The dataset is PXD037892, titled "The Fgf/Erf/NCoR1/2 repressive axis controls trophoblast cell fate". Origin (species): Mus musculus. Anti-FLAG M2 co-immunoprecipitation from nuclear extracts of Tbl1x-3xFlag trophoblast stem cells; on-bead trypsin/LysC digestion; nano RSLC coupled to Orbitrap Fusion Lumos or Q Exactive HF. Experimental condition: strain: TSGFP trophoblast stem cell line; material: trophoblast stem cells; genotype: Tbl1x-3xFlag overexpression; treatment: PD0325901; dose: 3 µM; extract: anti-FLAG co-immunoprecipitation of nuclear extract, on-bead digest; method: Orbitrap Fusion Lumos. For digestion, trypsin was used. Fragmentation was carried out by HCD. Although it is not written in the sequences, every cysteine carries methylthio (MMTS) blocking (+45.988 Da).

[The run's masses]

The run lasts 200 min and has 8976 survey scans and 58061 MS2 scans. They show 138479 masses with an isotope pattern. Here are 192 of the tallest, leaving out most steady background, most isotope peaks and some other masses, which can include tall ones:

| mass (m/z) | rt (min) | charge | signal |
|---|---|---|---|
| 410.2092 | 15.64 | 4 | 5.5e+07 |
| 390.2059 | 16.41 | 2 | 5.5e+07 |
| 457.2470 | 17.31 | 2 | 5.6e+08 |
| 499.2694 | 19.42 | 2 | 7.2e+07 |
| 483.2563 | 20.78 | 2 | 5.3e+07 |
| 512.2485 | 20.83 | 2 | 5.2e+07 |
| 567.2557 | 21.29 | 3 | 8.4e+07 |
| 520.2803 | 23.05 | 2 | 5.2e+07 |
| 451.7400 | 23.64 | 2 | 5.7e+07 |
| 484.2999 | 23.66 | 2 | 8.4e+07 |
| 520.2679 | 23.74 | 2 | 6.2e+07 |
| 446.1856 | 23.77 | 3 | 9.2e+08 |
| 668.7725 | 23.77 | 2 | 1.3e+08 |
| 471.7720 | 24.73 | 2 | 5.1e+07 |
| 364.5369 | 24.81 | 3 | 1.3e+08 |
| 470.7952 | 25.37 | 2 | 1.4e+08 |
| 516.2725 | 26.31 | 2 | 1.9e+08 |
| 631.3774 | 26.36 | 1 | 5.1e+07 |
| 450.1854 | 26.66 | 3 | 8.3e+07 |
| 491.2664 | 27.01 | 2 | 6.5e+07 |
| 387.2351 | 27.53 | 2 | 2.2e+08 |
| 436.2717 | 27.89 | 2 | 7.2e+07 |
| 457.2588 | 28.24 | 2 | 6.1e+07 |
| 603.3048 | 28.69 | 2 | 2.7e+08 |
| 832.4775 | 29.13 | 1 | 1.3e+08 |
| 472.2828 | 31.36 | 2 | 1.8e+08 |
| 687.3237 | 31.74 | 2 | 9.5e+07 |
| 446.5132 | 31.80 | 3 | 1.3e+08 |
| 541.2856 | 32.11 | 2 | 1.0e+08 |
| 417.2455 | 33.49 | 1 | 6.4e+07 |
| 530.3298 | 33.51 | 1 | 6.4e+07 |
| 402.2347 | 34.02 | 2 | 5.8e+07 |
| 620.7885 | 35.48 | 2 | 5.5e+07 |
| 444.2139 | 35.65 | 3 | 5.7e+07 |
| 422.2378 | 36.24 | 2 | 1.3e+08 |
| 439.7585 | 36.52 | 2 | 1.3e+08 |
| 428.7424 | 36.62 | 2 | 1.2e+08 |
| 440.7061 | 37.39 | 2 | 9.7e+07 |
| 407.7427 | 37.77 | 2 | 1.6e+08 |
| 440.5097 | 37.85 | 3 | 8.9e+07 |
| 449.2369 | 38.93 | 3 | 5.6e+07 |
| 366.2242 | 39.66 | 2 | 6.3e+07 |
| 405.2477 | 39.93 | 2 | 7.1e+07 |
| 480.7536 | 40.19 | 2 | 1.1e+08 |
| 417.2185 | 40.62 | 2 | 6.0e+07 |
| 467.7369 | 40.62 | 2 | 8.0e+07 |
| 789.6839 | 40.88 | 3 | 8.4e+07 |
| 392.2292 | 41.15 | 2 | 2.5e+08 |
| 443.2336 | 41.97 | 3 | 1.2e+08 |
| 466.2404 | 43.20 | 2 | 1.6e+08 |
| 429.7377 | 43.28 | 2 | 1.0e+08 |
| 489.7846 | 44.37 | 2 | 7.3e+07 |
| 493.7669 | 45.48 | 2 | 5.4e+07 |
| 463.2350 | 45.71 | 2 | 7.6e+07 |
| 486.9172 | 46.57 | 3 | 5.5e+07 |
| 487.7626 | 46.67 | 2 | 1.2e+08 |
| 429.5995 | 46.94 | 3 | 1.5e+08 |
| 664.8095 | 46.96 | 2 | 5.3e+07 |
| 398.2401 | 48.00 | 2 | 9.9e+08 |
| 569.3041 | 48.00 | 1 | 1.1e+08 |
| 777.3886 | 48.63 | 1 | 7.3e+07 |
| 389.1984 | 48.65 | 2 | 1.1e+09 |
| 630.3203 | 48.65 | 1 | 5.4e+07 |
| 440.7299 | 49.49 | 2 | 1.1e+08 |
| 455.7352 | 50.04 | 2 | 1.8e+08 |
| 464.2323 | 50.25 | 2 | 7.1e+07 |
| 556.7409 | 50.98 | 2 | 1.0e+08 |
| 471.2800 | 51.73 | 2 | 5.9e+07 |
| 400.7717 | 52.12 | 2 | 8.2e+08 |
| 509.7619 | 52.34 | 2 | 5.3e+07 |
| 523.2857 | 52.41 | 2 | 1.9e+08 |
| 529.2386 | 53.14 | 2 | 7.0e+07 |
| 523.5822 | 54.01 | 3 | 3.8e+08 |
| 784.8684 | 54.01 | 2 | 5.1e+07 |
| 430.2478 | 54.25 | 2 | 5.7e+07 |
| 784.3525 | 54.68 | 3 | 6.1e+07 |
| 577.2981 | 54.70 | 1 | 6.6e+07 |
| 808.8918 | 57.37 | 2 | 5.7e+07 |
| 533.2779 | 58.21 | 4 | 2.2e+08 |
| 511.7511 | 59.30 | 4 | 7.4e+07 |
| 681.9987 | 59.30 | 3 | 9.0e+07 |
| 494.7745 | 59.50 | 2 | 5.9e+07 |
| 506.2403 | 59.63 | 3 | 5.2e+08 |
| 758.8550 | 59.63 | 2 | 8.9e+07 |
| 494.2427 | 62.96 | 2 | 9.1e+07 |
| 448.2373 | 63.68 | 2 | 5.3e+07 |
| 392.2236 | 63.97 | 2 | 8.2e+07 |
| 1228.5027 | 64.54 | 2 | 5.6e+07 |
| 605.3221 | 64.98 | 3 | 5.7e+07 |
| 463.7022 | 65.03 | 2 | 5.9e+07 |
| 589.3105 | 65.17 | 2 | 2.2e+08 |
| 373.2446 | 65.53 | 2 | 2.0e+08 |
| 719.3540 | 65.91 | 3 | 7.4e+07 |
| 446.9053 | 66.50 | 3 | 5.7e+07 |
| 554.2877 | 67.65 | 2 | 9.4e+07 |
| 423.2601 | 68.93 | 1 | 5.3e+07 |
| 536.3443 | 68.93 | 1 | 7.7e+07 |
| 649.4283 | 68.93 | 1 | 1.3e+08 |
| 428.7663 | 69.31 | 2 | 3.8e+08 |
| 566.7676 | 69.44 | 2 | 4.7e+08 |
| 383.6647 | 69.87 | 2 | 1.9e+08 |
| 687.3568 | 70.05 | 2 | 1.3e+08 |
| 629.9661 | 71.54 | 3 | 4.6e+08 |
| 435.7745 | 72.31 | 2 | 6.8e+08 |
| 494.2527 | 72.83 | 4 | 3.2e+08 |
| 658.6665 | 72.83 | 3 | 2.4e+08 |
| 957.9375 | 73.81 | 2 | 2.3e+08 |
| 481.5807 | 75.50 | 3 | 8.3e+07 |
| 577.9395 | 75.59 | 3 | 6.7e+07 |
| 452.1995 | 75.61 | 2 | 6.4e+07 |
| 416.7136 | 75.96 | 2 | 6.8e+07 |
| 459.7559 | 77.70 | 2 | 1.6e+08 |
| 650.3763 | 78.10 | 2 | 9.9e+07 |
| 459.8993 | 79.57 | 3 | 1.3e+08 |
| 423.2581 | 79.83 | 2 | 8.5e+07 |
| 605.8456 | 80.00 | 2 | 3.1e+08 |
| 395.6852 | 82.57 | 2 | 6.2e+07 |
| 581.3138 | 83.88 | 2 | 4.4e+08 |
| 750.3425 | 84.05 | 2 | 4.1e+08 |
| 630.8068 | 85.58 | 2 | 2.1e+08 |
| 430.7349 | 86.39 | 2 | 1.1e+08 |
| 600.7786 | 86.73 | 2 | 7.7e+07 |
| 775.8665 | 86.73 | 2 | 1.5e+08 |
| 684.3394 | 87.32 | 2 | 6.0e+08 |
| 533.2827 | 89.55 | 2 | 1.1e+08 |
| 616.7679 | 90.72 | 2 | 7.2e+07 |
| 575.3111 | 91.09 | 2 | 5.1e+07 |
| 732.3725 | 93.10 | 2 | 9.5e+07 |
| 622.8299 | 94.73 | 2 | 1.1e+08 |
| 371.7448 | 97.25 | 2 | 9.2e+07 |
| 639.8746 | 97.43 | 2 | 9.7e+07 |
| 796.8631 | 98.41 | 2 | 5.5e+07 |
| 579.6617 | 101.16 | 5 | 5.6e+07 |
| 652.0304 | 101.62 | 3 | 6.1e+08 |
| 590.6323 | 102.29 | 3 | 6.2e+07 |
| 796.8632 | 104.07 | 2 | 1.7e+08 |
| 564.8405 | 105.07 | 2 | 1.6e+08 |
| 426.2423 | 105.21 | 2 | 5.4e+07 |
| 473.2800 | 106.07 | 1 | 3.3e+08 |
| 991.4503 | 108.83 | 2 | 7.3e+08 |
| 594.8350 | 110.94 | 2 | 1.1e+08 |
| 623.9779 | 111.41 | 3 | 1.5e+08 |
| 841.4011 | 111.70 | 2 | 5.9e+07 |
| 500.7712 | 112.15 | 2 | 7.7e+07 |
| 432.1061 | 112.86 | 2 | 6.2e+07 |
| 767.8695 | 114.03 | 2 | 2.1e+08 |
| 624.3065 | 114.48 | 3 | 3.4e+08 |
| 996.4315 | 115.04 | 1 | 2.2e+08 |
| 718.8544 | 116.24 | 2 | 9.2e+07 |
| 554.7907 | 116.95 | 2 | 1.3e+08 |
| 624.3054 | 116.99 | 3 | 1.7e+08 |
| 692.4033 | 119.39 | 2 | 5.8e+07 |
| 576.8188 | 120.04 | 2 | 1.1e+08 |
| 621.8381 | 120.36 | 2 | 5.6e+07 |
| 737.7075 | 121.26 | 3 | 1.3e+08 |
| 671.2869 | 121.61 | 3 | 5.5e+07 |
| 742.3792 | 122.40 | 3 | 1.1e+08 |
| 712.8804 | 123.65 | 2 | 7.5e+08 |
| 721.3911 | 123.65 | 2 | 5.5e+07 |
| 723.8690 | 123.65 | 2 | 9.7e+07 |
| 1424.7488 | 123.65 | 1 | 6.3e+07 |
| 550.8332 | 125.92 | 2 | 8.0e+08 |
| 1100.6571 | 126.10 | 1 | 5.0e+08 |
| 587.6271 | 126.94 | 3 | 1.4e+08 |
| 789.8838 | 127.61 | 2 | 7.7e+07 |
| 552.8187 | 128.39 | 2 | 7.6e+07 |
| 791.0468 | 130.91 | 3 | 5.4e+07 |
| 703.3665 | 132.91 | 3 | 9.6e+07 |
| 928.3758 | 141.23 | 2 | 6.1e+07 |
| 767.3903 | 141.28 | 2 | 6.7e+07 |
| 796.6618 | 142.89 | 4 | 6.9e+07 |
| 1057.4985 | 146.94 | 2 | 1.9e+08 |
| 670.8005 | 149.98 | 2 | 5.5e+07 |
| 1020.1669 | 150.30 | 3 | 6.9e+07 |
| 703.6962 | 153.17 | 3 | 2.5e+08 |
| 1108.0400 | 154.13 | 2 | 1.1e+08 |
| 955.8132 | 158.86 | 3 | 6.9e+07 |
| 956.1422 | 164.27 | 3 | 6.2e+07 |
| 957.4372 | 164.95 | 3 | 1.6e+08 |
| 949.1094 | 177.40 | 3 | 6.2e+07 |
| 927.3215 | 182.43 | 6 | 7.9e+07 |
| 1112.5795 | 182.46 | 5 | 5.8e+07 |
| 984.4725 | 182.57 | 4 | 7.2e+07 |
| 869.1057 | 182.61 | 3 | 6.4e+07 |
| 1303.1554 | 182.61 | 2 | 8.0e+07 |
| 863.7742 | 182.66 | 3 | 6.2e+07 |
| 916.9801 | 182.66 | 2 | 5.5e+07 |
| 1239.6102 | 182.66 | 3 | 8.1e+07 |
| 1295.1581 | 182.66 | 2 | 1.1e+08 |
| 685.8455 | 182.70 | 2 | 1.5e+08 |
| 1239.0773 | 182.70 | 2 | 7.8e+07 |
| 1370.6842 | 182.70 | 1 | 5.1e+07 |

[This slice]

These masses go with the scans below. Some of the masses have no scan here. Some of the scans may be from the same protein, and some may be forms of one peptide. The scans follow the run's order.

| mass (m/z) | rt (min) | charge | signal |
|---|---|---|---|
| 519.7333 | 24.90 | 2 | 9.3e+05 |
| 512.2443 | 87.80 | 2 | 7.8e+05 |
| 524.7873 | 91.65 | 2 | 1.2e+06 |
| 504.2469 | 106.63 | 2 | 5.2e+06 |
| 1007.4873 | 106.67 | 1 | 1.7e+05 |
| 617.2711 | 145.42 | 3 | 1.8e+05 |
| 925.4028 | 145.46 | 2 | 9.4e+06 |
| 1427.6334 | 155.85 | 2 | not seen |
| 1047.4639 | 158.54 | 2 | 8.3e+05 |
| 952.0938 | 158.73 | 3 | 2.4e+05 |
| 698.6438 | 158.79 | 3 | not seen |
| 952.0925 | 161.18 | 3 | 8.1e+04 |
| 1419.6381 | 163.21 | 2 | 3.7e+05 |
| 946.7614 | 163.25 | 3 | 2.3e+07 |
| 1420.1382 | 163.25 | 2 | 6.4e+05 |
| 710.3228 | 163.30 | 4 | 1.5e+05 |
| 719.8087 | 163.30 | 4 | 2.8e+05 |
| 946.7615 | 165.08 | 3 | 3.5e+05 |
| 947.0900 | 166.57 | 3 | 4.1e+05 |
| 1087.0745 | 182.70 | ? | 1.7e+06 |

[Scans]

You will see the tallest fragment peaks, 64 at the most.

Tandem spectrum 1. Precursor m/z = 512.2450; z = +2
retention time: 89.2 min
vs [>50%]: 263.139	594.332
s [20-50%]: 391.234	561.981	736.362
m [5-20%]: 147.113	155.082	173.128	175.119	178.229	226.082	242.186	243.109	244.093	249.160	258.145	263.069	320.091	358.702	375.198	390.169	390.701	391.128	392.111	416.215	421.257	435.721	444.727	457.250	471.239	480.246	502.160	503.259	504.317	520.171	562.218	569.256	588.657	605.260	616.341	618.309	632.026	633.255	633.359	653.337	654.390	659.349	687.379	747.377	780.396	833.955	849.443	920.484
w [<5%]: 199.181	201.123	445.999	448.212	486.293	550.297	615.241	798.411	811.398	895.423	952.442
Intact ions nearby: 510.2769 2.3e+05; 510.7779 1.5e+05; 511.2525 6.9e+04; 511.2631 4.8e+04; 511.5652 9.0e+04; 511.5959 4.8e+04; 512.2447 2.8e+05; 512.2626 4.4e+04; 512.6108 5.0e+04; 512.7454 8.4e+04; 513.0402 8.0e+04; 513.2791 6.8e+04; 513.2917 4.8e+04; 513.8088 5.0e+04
Annotation:
y2: 263.14
y3: 391.23
y4: 504.32
y5: 633.36
y6: 780.40
y6^2+: 390.70
y7: 895.42
y7^2+: 448.21
y8: 952.44
b3: 244.09
b4: 391.13
b5: 520.17
b6: 633.26
y6-CH4SO^2+: 358.70
y7-CH4SO^2+: 416.22
b3-H2O: 226.08
b5-H2O: 502.16
b6-CH4SO: 569.26
b6-H2O: 615.24
a6: 605.26
p-CH4SO^2+: 480.25
int GDM[+15.9949]: 320.09
int M[+15.9949]EL: 390.17
int DM[+15.9949]E: 392.11
Top candidate: AGDM[+15.9949]ELKPF
Estimated confidence: very strong
Protein: DNA topoisomerase 2-alpha (Top2a, Q01320)

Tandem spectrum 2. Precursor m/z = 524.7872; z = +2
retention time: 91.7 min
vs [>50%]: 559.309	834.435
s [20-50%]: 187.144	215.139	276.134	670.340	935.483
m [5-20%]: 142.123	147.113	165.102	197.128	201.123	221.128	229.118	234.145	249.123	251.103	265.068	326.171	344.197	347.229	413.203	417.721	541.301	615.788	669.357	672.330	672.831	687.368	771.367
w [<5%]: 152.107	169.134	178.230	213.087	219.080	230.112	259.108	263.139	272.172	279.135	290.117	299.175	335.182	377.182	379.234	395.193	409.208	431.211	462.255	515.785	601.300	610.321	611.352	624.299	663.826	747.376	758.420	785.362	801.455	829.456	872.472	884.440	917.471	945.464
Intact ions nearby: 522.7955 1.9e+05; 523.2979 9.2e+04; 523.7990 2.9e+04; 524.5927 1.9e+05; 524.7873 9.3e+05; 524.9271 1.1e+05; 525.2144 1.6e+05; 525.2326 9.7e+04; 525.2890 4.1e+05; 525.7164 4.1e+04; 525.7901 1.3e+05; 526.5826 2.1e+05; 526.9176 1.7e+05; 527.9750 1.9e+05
Annotation:
y1: 147.11
y2: 234.15
y3: 347.23
y4: 462.26
y5: 559.31
y6: 687.37
y7: 834.44
y7^2+: 417.72
y8: 935.48
b2: 215.14
y5-H2O: 541.30
y6-H2O: 669.36
y6-NH3: 670.34
y6-H2O^2+: 335.18
y7-NH3^2+: 409.21
y8-H2O: 917.47
b2-H2O: 197.13
b3-H2O: 344.20
a2: 187.14
p-H2O^2+: 515.79
int LS: 201.12
int PD: 213.09
int TF-CO: 221.13
int DL: 229.12
int TF: 249.12
int FQ: 276.13
int PDL: 326.17
int TFQ: 377.18
int PDLS: 413.20
Top candidate: ITFQPDLSK
Estimated confidence: very strong
Protein: DNA topoisomerase 2-alpha (Top2a, Q01320) (or a close relative)

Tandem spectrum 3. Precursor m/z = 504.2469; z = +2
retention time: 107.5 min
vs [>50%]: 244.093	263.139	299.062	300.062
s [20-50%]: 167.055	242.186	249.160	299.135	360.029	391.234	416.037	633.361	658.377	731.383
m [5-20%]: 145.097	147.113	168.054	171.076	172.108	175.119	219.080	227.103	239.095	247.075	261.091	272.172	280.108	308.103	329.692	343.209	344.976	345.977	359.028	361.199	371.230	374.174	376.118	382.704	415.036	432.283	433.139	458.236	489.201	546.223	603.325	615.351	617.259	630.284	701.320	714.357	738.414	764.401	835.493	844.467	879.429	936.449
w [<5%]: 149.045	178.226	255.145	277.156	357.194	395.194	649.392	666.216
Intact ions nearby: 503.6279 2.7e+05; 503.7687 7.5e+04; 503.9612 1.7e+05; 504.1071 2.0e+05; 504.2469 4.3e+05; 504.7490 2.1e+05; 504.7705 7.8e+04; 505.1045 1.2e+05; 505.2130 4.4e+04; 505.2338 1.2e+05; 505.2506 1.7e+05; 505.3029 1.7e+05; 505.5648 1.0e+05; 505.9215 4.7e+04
Relative to scan 1, the neutral mass is about 16.00 Da lighter. The peaks in common include scan 1's b3, y2, y3 and y5. Shifted by that mass, divided by the ion's charge: scan 1's b6 to 617.26, y6 to 764.40, y6^2+ to 382.70, y7 to 879.43, y8 to 936.45.
Annotation:
y2: 263.14
y3: 391.23
y5: 633.36
y6: 764.40
y6^2+: 382.70
y7: 879.43
y8: 936.45
b3: 244.09
b6: 617.26
y5-H2O: 615.35
int ELK: 371.23
int MEL: 374.17
int DME: 376.12
int GDME: 433.14
int DMEL: 489.20
Top candidate: AGDMELKPF
Estimated confidence: very strong
Protein: DNA topoisomerase 2-alpha (Top2a, Q01320)

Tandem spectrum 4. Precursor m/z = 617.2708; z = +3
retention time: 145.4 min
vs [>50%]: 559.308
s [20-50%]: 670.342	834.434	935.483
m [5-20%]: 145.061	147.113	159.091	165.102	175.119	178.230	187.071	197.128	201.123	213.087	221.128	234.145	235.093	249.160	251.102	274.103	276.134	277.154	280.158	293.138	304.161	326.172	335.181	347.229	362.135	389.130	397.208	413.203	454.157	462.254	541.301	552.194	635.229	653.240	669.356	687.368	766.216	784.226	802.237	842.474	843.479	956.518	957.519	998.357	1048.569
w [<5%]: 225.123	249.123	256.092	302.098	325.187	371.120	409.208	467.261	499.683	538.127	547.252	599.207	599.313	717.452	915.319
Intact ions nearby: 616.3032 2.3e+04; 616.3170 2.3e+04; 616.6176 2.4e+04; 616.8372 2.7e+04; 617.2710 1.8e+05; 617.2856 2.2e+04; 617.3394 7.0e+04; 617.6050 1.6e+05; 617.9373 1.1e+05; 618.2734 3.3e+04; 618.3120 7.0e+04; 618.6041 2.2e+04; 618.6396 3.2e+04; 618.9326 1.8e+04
Relative to scan 2, this peptide measures about 801.23 Da heavier. Recurring here: scan 2's y1, y2, y3, y4, y5, y6, y7 and y8.
Annotation:
y1: 147.11
y2: 234.15
y3: 347.23
y4: 462.25
y5: 559.31
y5^2+: 280.16
y6: 687.37
y7: 834.43
y8: 935.48
y9: 1048.57
b2: 145.06
b3: 274.10
b4: 389.13
b5: 552.19
b6: 653.24
b7: 802.24
b8: 915.32
y5-H2O: 541.30
y6-H2O: 669.36
y6-NH3: 670.34
y6-H2O^2+: 335.18
y7-NH3^2+: 409.21
b3-H2O: 256.09
b4-H2O: 371.12
b6-H2O: 635.23
b7-H2O: 784.23
b9-H2O: 998.36
int GE: 187.07
int LS: 201.12
int PD: 213.09
int TF-CO: 221.13
int TF: 249.12
int FQ: 276.13
int GED: 302.10
int PDL: 326.17
int PDLS: 413.20
Top candidate: SGEDYTCITFQPDLSK
Estimated confidence: very strong
Protein: DNA topoisomerase 2-alpha (Top2a, Q01320)

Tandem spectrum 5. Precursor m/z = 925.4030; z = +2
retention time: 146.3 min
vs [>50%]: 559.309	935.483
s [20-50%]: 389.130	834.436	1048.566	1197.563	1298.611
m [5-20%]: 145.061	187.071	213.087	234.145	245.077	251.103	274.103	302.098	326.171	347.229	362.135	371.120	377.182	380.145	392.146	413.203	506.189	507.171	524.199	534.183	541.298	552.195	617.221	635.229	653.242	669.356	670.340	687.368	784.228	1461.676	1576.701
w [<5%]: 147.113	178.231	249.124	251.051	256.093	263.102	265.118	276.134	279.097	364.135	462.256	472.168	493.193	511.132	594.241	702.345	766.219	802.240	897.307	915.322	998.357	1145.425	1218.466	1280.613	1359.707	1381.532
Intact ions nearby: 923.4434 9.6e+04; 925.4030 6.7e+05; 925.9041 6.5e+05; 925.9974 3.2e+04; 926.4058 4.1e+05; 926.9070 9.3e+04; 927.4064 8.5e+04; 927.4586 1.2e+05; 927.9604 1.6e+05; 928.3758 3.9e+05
Same neutral mass as scan 4, in a different charge state. Recurring here: scan 4's y2, y3, y4, y5, y6, y7, y8 and y9.
Annotation:
y1: 147.11
y2: 234.15
y3: 347.23
y4: 462.26
y5: 559.31
y6: 687.37
y7: 834.44
y8: 935.48
y9: 1048.57
y10: 1197.56
y11: 1298.61
y12: 1461.68
y13: 1576.70
b2: 145.06
b3: 274.10
b4: 389.13
b5: 552.20
b6: 653.24
b7: 802.24
b8: 915.32
y5-H2O: 541.30
y6-H2O: 669.36
y6-NH3: 670.34
y11-H2O: 1280.61
b3-H2O: 256.09
b4-H2O: 371.12
b5-H2O: 534.18
b6-H2O: 635.23
b7-H2O: 784.23
b8-H2O: 897.31
b9-H2O: 998.36
b10-H2O: 1145.43
a5: 524.20
int GE: 187.07
int PD: 213.09
int ED: 245.08
int TF: 249.12
int TC: 251.05
int DY-CO: 251.10
int YT: 265.12
int FQ: 276.13
int DY: 279.10
int GED: 302.10
int PDL: 326.17
int DYT-H2O: 362.14
int TCI: 364.14
int TFQ: 377.18
int DYT: 380.15
int PDLS: 413.20
Top candidate: SGEDYTCITFQPDLSK
Estimated confidence: very strong
Protein: DNA topoisomerase 2-alpha (Top2a, Q01320)

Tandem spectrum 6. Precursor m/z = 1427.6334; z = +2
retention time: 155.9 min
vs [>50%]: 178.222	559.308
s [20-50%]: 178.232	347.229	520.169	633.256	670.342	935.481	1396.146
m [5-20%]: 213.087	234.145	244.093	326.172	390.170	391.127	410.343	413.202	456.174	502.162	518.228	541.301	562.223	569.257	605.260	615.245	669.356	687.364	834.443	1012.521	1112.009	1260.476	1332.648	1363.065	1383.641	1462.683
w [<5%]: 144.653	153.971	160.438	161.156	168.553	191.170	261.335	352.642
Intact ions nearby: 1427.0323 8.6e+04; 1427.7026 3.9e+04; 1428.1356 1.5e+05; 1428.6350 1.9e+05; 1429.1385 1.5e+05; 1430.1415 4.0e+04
Against scan 1, this peptide measures about 1830.78 Da heavier. Shared peaks include scan 1's b3, b4, b5 and b6.
Annotation:
y2: 234.15
y3: 347.23
y5: 559.31
y6: 687.36
y7: 834.44
y8: 935.48
b3: 244.09
b4: 391.13
b5: 520.17
b6: 633.26
y5-H2O: 541.30
y6-H2O: 669.36
y6-NH3: 670.34
b5-CH4SO: 456.17
b5-H2O: 502.16
b6-CH4SO: 569.26
b6-H2O: 615.25
a6: 605.26
int PD: 213.09
int PDL: 326.17
int M[+15.9949]EL: 390.17
int PDLS: 413.20
Top candidate: AGDM[+15.9949]ELKPFSGEDYTCITFQPDLSK
Estimated confidence: strong
Protein: DNA topoisomerase 2-alpha (Top2a, Q01320)

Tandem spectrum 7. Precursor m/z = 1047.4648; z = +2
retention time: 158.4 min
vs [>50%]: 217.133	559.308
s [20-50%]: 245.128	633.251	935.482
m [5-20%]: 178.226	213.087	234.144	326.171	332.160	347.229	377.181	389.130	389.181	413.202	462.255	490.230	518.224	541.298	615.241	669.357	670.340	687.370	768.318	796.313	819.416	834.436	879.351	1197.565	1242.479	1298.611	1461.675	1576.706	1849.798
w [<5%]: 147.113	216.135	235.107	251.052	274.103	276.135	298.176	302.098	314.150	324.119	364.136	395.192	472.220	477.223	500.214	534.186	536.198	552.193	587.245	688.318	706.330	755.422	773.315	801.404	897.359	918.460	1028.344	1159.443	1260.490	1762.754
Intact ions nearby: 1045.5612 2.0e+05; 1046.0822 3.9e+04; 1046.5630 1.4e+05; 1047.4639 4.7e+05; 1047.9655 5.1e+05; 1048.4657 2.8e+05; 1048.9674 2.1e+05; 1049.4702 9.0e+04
Compared with scan 5, the neutral mass is about 244.12 Da heavier. Shared peaks include scan 5's y5, y6, y7, y8, y10, y11, y12 and y13. Shifted by that mass: scan 5's b2 to 389.18 (b4 here), b3 to 518.22 (b5 here), b4 to 633.25 (b6 here), b5 to 796.31 (b7 here), b6 to 897.36 (b8 here).
Annotation:
y1: 147.11
y2: 234.14
y3: 347.23
y4: 462.26
y5: 559.31
y6: 687.37
y7: 834.44
y8: 935.48
y10: 1197.57
y11: 1298.61
y12: 1461.68
y13: 1576.71
y15: 1762.75
y16: 1849.80
b2: 245.13
b3: 332.16
b4: 389.18
b5: 518.22
b6: 633.25
b7: 796.31
b8: 897.36
b10: 1159.44
b11: 1260.49
y2-H2O: 216.14
y5-H2O: 541.30
y6-H2O: 669.36
y6-NH3: 670.34
y8-NH3: 918.46
b3-H2O: 314.15
b5-H2O: 500.21
b6-H2O: 615.24
b8-H2O: 879.35
b9-H2O: 1028.34
b11-H2O: 1242.48
a2: 217.13
a5: 490.23
a7: 768.32
int PD: 213.09
int FS: 235.11
int TC: 251.05
int SGE: 274.10
int FQ: 276.14
int GED: 302.10
int PDL: 326.17
int TCI: 364.14
int TFQ: 377.18
int SGED: 389.13
int PDLS: 413.20
Top candidate: PFSGEDYTCITFQPDLSK
Estimated confidence: very strong
Protein: DNA topoisomerase 2-alpha (Top2a, Q01320)

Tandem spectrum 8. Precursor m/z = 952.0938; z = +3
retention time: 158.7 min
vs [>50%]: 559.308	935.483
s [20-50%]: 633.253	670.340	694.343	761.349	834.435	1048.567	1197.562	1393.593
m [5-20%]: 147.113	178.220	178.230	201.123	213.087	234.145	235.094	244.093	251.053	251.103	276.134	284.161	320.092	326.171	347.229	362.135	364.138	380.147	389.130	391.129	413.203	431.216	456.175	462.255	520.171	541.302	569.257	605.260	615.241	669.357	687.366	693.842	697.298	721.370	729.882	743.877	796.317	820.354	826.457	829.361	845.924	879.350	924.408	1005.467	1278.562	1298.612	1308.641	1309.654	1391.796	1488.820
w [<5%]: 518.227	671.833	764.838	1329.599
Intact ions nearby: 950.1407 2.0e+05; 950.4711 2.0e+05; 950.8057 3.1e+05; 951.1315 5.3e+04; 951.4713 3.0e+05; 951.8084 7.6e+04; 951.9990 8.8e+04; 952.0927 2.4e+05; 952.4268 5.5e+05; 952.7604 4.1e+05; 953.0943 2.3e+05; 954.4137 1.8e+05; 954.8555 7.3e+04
The same neutral mass as scan 6, in a different charge state, but 3 min later. Recurring here: scan 6's b5, b6, y2, y3, y5, y6, y7 and y8.
Annotation:
y1: 147.11
y2: 234.15
y3: 347.23
y4: 462.26
y5: 559.31
y6: 687.37
y7: 834.44
y8: 935.48
y9: 1048.57
y10: 1197.56
y11: 1298.61
b3: 244.09
b4: 391.13
b5: 520.17
b6: 633.25
b7: 761.35
b9: 1005.47
b12: 1278.56
b13: 1393.59
b13^2+: 697.30
b15^2+: 829.36
y5-H2O: 541.30
y6-H2O: 669.36
y6-NH3: 670.34
b5-CH4SO: 456.18
b6-CH4SO: 569.26
b6-H2O: 615.24
b13-CH4SO: 1329.60
b15-H2O^2+: 820.35
a6: 605.26
int LS: 201.12
int PD: 213.09
int TC: 251.05
int FQ: 276.13
int GDM[+15.9949]: 320.09
int PDL: 326.17
int DYT-H2O: 362.14
int TCI: 364.14
int DYT: 380.15
int SGED: 389.13
int PDLS: 413.20
int PFSGE: 518.23
Top candidate: AGDM[+15.9949]ELKPFSGEDYTCITFQPDLSK
Estimated confidence: very strong
Protein: DNA topoisomerase 2-alpha (Top2a, Q01320)

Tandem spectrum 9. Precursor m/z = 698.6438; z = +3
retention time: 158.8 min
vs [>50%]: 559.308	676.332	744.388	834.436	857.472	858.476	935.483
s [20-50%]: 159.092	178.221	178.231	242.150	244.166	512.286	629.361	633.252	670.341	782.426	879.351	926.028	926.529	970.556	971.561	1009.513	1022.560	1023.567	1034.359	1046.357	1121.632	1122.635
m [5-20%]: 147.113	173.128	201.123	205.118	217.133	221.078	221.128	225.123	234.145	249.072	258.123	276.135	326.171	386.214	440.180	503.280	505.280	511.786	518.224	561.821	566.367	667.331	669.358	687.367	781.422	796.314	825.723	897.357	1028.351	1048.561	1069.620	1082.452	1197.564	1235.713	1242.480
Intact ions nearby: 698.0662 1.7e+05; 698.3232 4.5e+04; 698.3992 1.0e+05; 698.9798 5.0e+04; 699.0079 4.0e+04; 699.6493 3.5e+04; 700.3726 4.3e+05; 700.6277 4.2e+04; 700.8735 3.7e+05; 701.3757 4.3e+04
Same neutral mass as scan 7, at another charge and at about the same time. Shared peaks include that scan's b8, y1, y2, y5, y6, y7, y8 and y10.
Annotation:
y1: 147.11
y2: 234.15
y5: 559.31
y6: 687.37
y7: 834.44
y8: 935.48
y9: 1048.56
y10: 1197.56
b5: 518.22
b6: 633.25
b7: 796.31
b8: 897.36
b9: 1046.36
y6-H2O: 669.36
y6-NH3: 670.34
b8-H2O: 879.35
b9-H2O: 1028.35
b11-H2O: 1242.48
a2: 217.13
int PDL: 326.17
Top candidate: PFSGEDYTCITFQPDLSK
Estimated confidence: very strong
Protein: DNA topoisomerase 2-alpha (Top2a, Q01320)

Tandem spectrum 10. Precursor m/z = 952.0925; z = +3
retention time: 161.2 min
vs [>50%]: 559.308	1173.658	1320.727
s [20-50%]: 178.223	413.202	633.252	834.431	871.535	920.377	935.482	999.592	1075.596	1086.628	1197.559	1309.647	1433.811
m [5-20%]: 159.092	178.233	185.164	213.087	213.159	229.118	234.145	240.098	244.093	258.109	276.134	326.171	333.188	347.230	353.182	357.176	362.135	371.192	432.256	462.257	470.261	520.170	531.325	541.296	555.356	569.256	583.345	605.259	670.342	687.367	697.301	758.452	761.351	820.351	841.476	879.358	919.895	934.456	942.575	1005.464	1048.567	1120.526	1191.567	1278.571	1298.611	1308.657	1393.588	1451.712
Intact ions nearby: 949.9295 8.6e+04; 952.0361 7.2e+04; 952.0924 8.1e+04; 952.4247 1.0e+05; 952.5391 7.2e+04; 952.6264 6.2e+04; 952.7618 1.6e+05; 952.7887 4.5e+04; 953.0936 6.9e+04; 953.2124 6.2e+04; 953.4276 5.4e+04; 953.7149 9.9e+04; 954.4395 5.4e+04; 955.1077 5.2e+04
Same neutral mass as scan 6, in a different charge state, but 5 min later. Shared peaks include scan 6's b5, b6, y2, y3, y5, y6, y7 and y8.
Annotation:
y2: 234.15
y3: 347.23
y4: 462.26
y5: 559.31
y6: 687.37
y7: 834.43
y8: 935.48
y9: 1048.57
y10: 1197.56
y11: 1298.61
b3: 244.09
b5: 520.17
b6: 633.25
b7: 761.35
b9: 1005.46
b12: 1278.57
b13: 1393.59
b13^2+: 697.30
y5-H2O: 541.30
y6-NH3: 670.34
b6-CH4SO: 569.26
b15-H2O^2+: 820.35
a6: 605.26
int PDL: 326.17
int PDLS: 413.20
Top candidate: AGDM[+15.9949]ELKPFSGEDYTCITFQPDLSK
Estimated confidence: very strong
Protein: DNA topoisomerase 2-alpha (Top2a, Q01320)

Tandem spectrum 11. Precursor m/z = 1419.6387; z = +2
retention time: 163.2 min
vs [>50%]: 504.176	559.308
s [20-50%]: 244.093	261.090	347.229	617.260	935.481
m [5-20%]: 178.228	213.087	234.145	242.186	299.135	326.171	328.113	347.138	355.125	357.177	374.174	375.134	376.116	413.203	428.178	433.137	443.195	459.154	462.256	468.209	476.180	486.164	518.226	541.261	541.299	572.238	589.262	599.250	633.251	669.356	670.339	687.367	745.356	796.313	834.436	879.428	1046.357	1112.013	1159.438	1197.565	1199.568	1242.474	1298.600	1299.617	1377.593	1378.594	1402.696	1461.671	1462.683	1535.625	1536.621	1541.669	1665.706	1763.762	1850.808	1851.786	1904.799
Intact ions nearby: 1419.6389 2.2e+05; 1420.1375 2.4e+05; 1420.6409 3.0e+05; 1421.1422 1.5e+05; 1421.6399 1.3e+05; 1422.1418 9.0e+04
Against scan 6, the neutral mass is about 15.99 Da lighter. Shared peaks include scan 6's b3, y2, y3, y5, y6, y7 and y8. Shifted by that mass: scan 6's b4 to 375.13, b5 to 504.18, b6 to 617.26.
Annotation:
y2: 234.15
y3: 347.23
y4: 462.26
y5: 559.31
y6: 687.37
y7: 834.44
y8: 935.48
y10: 1197.57
y11: 1298.60
y12: 1461.67
b3: 244.09
b4: 375.13
b5: 504.18
b6: 617.26
b7: 745.36
b13: 1377.59
y5-H2O: 541.30
y6-H2O: 669.36
y6-NH3: 670.34
b5-H2O: 486.16
b6-H2O: 599.25
a4: 347.14
a5: 476.18
a6: 589.26
int PD: 213.09
int LK: 242.19
int ME: 261.09
int PDL: 326.17
int MEL: 374.17
int DME: 376.12
int PDLS: 413.20
int GDME: 433.14
int PFSGE: 518.23
int PFSGED: 633.25
b13 M+1: 1378.59
y12 M+1: 1462.68
Top candidate: AGDMELKPFSGEDYTCITFQPDLSK
Estimated confidence: very strong
Protein: DNA topoisomerase 2-alpha (Top2a, Q01320)

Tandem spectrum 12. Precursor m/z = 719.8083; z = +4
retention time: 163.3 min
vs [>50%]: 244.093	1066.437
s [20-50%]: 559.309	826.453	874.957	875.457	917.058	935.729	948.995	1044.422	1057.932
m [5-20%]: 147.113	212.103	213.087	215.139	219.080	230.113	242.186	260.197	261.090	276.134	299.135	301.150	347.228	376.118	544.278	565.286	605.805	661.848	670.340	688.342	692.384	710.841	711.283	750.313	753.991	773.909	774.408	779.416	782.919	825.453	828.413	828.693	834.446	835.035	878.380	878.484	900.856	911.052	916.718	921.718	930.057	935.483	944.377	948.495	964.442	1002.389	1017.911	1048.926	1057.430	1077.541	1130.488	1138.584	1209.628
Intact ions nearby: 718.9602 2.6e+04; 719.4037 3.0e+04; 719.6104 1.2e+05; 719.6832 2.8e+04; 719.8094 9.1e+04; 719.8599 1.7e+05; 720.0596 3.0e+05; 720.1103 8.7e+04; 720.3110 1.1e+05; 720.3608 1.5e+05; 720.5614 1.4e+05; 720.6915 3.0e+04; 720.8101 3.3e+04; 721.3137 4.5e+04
Against scan 11, the neutral mass is about 37.94 Da heavier. Recurring here: scan 11's b3, y3, y5 and y8.
Annotation:
y1: 147.11
y3: 347.23
y5: 559.31
y8: 935.48
y15^2+: 900.86
y16^2+: 944.38
y17^2+: 1017.91
y18^2+: 1066.44
y19^2+: 1130.49
y19^3+: 753.99
y22^3+: 878.38
y23^3+: 916.72
y24^3+: 935.73
b3: 244.09
y6-NH3: 670.34
y18-H2O^2+: 1057.43
y18-NH3^2+: 1057.93
int DME: 376.12
y23^3+ M+1: 917.06
Top candidate: AGDMELKPFSGEDYTCITFQPDLSK with a calcium ion in place of two protons (+37.947 Da); the site is not settled
Estimated confidence: strong
Protein: DNA topoisomerase 2-alpha (Top2a, Q01320)

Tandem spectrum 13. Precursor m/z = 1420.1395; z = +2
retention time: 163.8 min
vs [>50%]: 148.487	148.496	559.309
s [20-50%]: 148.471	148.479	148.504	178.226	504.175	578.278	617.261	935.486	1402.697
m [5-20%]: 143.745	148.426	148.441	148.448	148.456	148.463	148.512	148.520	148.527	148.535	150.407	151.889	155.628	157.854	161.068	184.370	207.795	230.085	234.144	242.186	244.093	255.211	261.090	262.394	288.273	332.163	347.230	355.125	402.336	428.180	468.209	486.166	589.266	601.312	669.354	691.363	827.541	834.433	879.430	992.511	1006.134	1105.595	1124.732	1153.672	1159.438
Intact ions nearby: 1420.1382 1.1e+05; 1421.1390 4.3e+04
Annotation:
y2: 234.14
y3: 347.23
y5: 559.31
y7: 834.43
y8: 935.49
b3: 244.09
b5: 504.18
b6: 617.26
y6-H2O: 669.35
b5-H2O: 486.17
a6: 589.27
int PFS: 332.16
Top candidate: AGDMELKPFSGEDYTCITFQPDLSK selected as M+1
Estimated confidence: strong
Protein: DNA topoisomerase 2-alpha (Top2a, Q01320)

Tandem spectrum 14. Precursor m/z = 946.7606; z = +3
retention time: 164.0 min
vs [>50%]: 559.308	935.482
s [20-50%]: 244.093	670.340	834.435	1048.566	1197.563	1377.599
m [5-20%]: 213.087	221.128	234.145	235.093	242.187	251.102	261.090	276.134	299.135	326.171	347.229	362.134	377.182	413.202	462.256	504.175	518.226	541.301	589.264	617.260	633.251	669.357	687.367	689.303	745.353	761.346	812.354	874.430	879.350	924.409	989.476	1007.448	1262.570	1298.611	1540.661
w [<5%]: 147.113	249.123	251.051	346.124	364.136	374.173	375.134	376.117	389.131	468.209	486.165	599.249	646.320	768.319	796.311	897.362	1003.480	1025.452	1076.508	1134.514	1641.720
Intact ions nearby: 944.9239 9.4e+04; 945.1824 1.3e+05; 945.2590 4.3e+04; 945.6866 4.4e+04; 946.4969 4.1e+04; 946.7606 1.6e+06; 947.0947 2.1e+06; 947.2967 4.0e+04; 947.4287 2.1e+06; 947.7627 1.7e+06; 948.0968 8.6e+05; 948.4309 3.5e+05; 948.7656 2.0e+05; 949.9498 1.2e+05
The same neutral mass as scan 11, in a different charge state. The peaks in common include that scan's y3, y4, y5, y6, y7, y8, y10 and y11.
Annotation:
y1: 147.11
y2: 234.15
y3: 347.23
y4: 462.26
y5: 559.31
y6: 687.37
y7: 834.44
y8: 935.48
y9: 1048.57
y10: 1197.56
y11: 1298.61
b3: 244.09
b4: 375.13
b5: 504.18
b6: 617.26
b7: 745.35
b9: 989.48
b10: 1076.51
b12: 1262.57
b13: 1377.60
b13^2+: 689.30
b14: 1540.66
b15: 1641.72
y5-H2O: 541.30
y6-H2O: 669.36
y6-NH3: 670.34
b5-H2O: 486.17
b6-H2O: 599.25
b15-H2O^2+: 812.35
a6: 589.26
int PD: 213.09
int TF-CO: 221.13
int LK: 242.19
int TF: 249.12
int TC: 251.05
int ME: 261.09
int FQ: 276.13
int PDL: 326.17
int TCI-H2O: 346.12
int TCI: 364.14
int MEL: 374.17
int DME: 376.12
int TFQ: 377.18
int SGED: 389.13
int PDLS: 413.20
int PFSGE: 518.23
int PFSGED: 633.25
Top candidate: AGDMELKPFSGEDYTCITFQPDLSK
Estimated confidence: very strong
Protein: DNA topoisomerase 2-alpha (Top2a, Q01320)

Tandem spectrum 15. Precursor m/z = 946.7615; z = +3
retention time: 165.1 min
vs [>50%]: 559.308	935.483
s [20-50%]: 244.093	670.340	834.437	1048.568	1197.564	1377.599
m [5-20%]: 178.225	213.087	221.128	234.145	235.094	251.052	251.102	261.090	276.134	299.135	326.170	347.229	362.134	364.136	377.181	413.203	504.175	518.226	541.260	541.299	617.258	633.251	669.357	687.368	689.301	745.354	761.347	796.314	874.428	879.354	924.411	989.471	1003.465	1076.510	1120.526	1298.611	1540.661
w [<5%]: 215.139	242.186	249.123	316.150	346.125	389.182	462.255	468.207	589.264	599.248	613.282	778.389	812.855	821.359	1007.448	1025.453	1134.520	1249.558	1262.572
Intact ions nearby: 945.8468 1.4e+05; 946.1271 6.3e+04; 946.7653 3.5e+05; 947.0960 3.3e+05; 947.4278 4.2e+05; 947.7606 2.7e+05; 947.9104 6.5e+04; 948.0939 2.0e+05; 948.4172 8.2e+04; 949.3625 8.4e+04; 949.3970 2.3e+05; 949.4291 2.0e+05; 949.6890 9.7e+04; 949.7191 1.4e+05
Same neutral mass as scan 11, in a different charge state, but 2 min later. The peaks in common include that scan's y3, y4, y5, y6, y7, y8, y10 and y11.
Annotation:
y2: 234.15
y3: 347.23
y4: 462.26
y5: 559.31
y6: 687.37
y7: 834.44
y8: 935.48
y9: 1048.57
y10: 1197.56
y11: 1298.61
b3: 244.09
b5: 504.18
b6: 617.26
b7: 745.35
b9: 989.47
b10: 1076.51
b12: 1262.57
b13: 1377.60
b13^2+: 689.30
b14: 1540.66
b15^2+: 821.36
y5-H2O: 541.30
y6-H2O: 669.36
y6-NH3: 670.34
b6-H2O: 599.25
a6: 589.26
int PD: 213.09
int IT: 215.14
int TF-CO: 221.13
int LK: 242.19
int TF: 249.12
int TC: 251.05
int ME: 261.09
int FQ: 276.13
int DLS: 316.15
int PDL: 326.17
int TCI-H2O: 346.13
int TCI: 364.14
int TFQ: 377.18
int PFSG: 389.18
int PDLS: 413.20
int PFSGE: 518.23
int PFSGED: 633.25
Top candidate: AGDMELKPFSGEDYTCITFQPDLSK
Estimated confidence: very strong
Protein: DNA topoisomerase 2-alpha (Top2a, Q01320)

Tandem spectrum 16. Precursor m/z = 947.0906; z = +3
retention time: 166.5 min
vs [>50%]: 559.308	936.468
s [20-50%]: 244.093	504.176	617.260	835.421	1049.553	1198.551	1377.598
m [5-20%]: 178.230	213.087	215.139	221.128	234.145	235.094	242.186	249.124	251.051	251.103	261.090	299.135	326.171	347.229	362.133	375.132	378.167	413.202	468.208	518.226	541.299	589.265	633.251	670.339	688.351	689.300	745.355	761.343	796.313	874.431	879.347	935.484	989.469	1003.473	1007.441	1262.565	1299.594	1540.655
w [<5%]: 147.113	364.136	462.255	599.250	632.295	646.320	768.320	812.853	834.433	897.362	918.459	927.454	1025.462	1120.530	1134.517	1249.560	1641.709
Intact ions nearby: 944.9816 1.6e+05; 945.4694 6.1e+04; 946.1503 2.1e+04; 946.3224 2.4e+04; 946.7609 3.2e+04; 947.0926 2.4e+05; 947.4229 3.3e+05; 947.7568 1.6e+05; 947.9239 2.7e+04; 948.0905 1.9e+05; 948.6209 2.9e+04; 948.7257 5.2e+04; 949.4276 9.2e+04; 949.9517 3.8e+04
Relative to scan 11, the neutral mass is about 0.99 Da heavier. Shared peaks include that scan's b5, b6, b7, b13, y2, y3, y4 and y5. Moved by the same mass: that scan's y6 to 688.35, y7 to 835.42, y8 to 936.47, y10 to 1198.55, y11 to 1299.59.
Annotation:
y1: 147.11
y2: 234.15
y3: 347.23
y4: 462.26
y5: 559.31
y6: 688.35
y7: 835.42
y8: 936.47
y9: 1049.55
y10: 1198.55
y11: 1299.59
b3: 244.09
b4: 375.13
b5: 504.18
b6: 617.26
b7: 745.36
b9: 989.47
b12: 1262.57
b13: 1377.60
b13^2+: 689.30
b14: 1540.66
b15: 1641.71
y5-H2O: 541.30
y6-H2O: 670.34
y8-H2O: 918.46
b6-H2O: 599.25
b15-NH3^2+: 812.85
a6: 589.27
int PD: 213.09
int IT: 215.14
int TF-CO: 221.13
int LK: 242.19
int TF: 249.12
int TC: 251.05
int ME: 261.09
int PDL: 326.17
int TCI: 364.14
int TFQ[+0.9840]: 378.17
int PDLS: 413.20
int PFSGE: 518.23
int PFSGED: 633.25
Top candidate: AGDMELKPFSGEDYTCITFQ[+0.9840]PDLSK
Estimated confidence: very strong
Protein: DNA topoisomerase 2-alpha (Top2a, Q01320)

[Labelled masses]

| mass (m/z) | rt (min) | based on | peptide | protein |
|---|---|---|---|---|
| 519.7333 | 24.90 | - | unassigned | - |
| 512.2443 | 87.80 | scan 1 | AGDM[+15.9949]ELKPF | Top2a |
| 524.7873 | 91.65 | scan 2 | ITFQPDLSK | Top2a (or a close relative) |
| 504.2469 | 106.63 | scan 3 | AGDMELKPF | Top2a |
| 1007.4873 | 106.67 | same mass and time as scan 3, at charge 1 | AGDMELKPF | Top2a |
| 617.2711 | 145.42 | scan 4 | SGEDYTCITFQPDLSK | Top2a |
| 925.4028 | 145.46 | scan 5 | SGEDYTCITFQPDLSK | Top2a |
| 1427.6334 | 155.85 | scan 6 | AGDM[+15.9949]ELKPFSGEDYTCITFQPDLSK | Top2a |
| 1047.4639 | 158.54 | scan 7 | PFSGEDYTCITFQPDLSK | Top2a |
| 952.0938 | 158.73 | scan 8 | AGDM[+15.9949]ELKPFSGEDYTCITFQPDLSK | Top2a |
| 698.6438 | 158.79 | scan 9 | PFSGEDYTCITFQPDLSK | Top2a |
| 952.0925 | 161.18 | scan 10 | AGDM[+15.9949]ELKPFSGEDYTCITFQPDLSK | Top2a |
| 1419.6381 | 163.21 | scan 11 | AGDMELKPFSGEDYTCITFQPDLSK | Top2a |
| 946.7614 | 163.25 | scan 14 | AGDMELKPFSGEDYTCITFQPDLSK | Top2a |
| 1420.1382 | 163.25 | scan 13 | AGDMELKPFSGEDYTCITFQPDLSK selected as M+1 | Top2a |
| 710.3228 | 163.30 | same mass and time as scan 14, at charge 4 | AGDMELKPFSGEDYTCITFQPDLSK | Top2a |
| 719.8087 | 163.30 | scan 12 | AGDMELKPFSGEDYTCITFQPDLSK, carrying a calcium ion in place of two protons (+37.947 Da) at an undetermined site | Top2a |
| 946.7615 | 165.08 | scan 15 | AGDMELKPFSGEDYTCITFQPDLSK | Top2a |
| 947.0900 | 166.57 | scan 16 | AGDMELKPFSGEDYTCITFQ[+0.9840]PDLSK | Top2a |
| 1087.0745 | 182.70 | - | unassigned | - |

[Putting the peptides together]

- Scans 1, 2, 3, 4, 5, 6, 7, 8, 9, 10, 11, 12, 13, 14, 15 and 16: 5 peptides of DNA topoisomerase 2-alpha (Top2a, Q01320). These scans cover residues 200-224 of its 1528 residues. 1 of the peptides could also come from a close relative.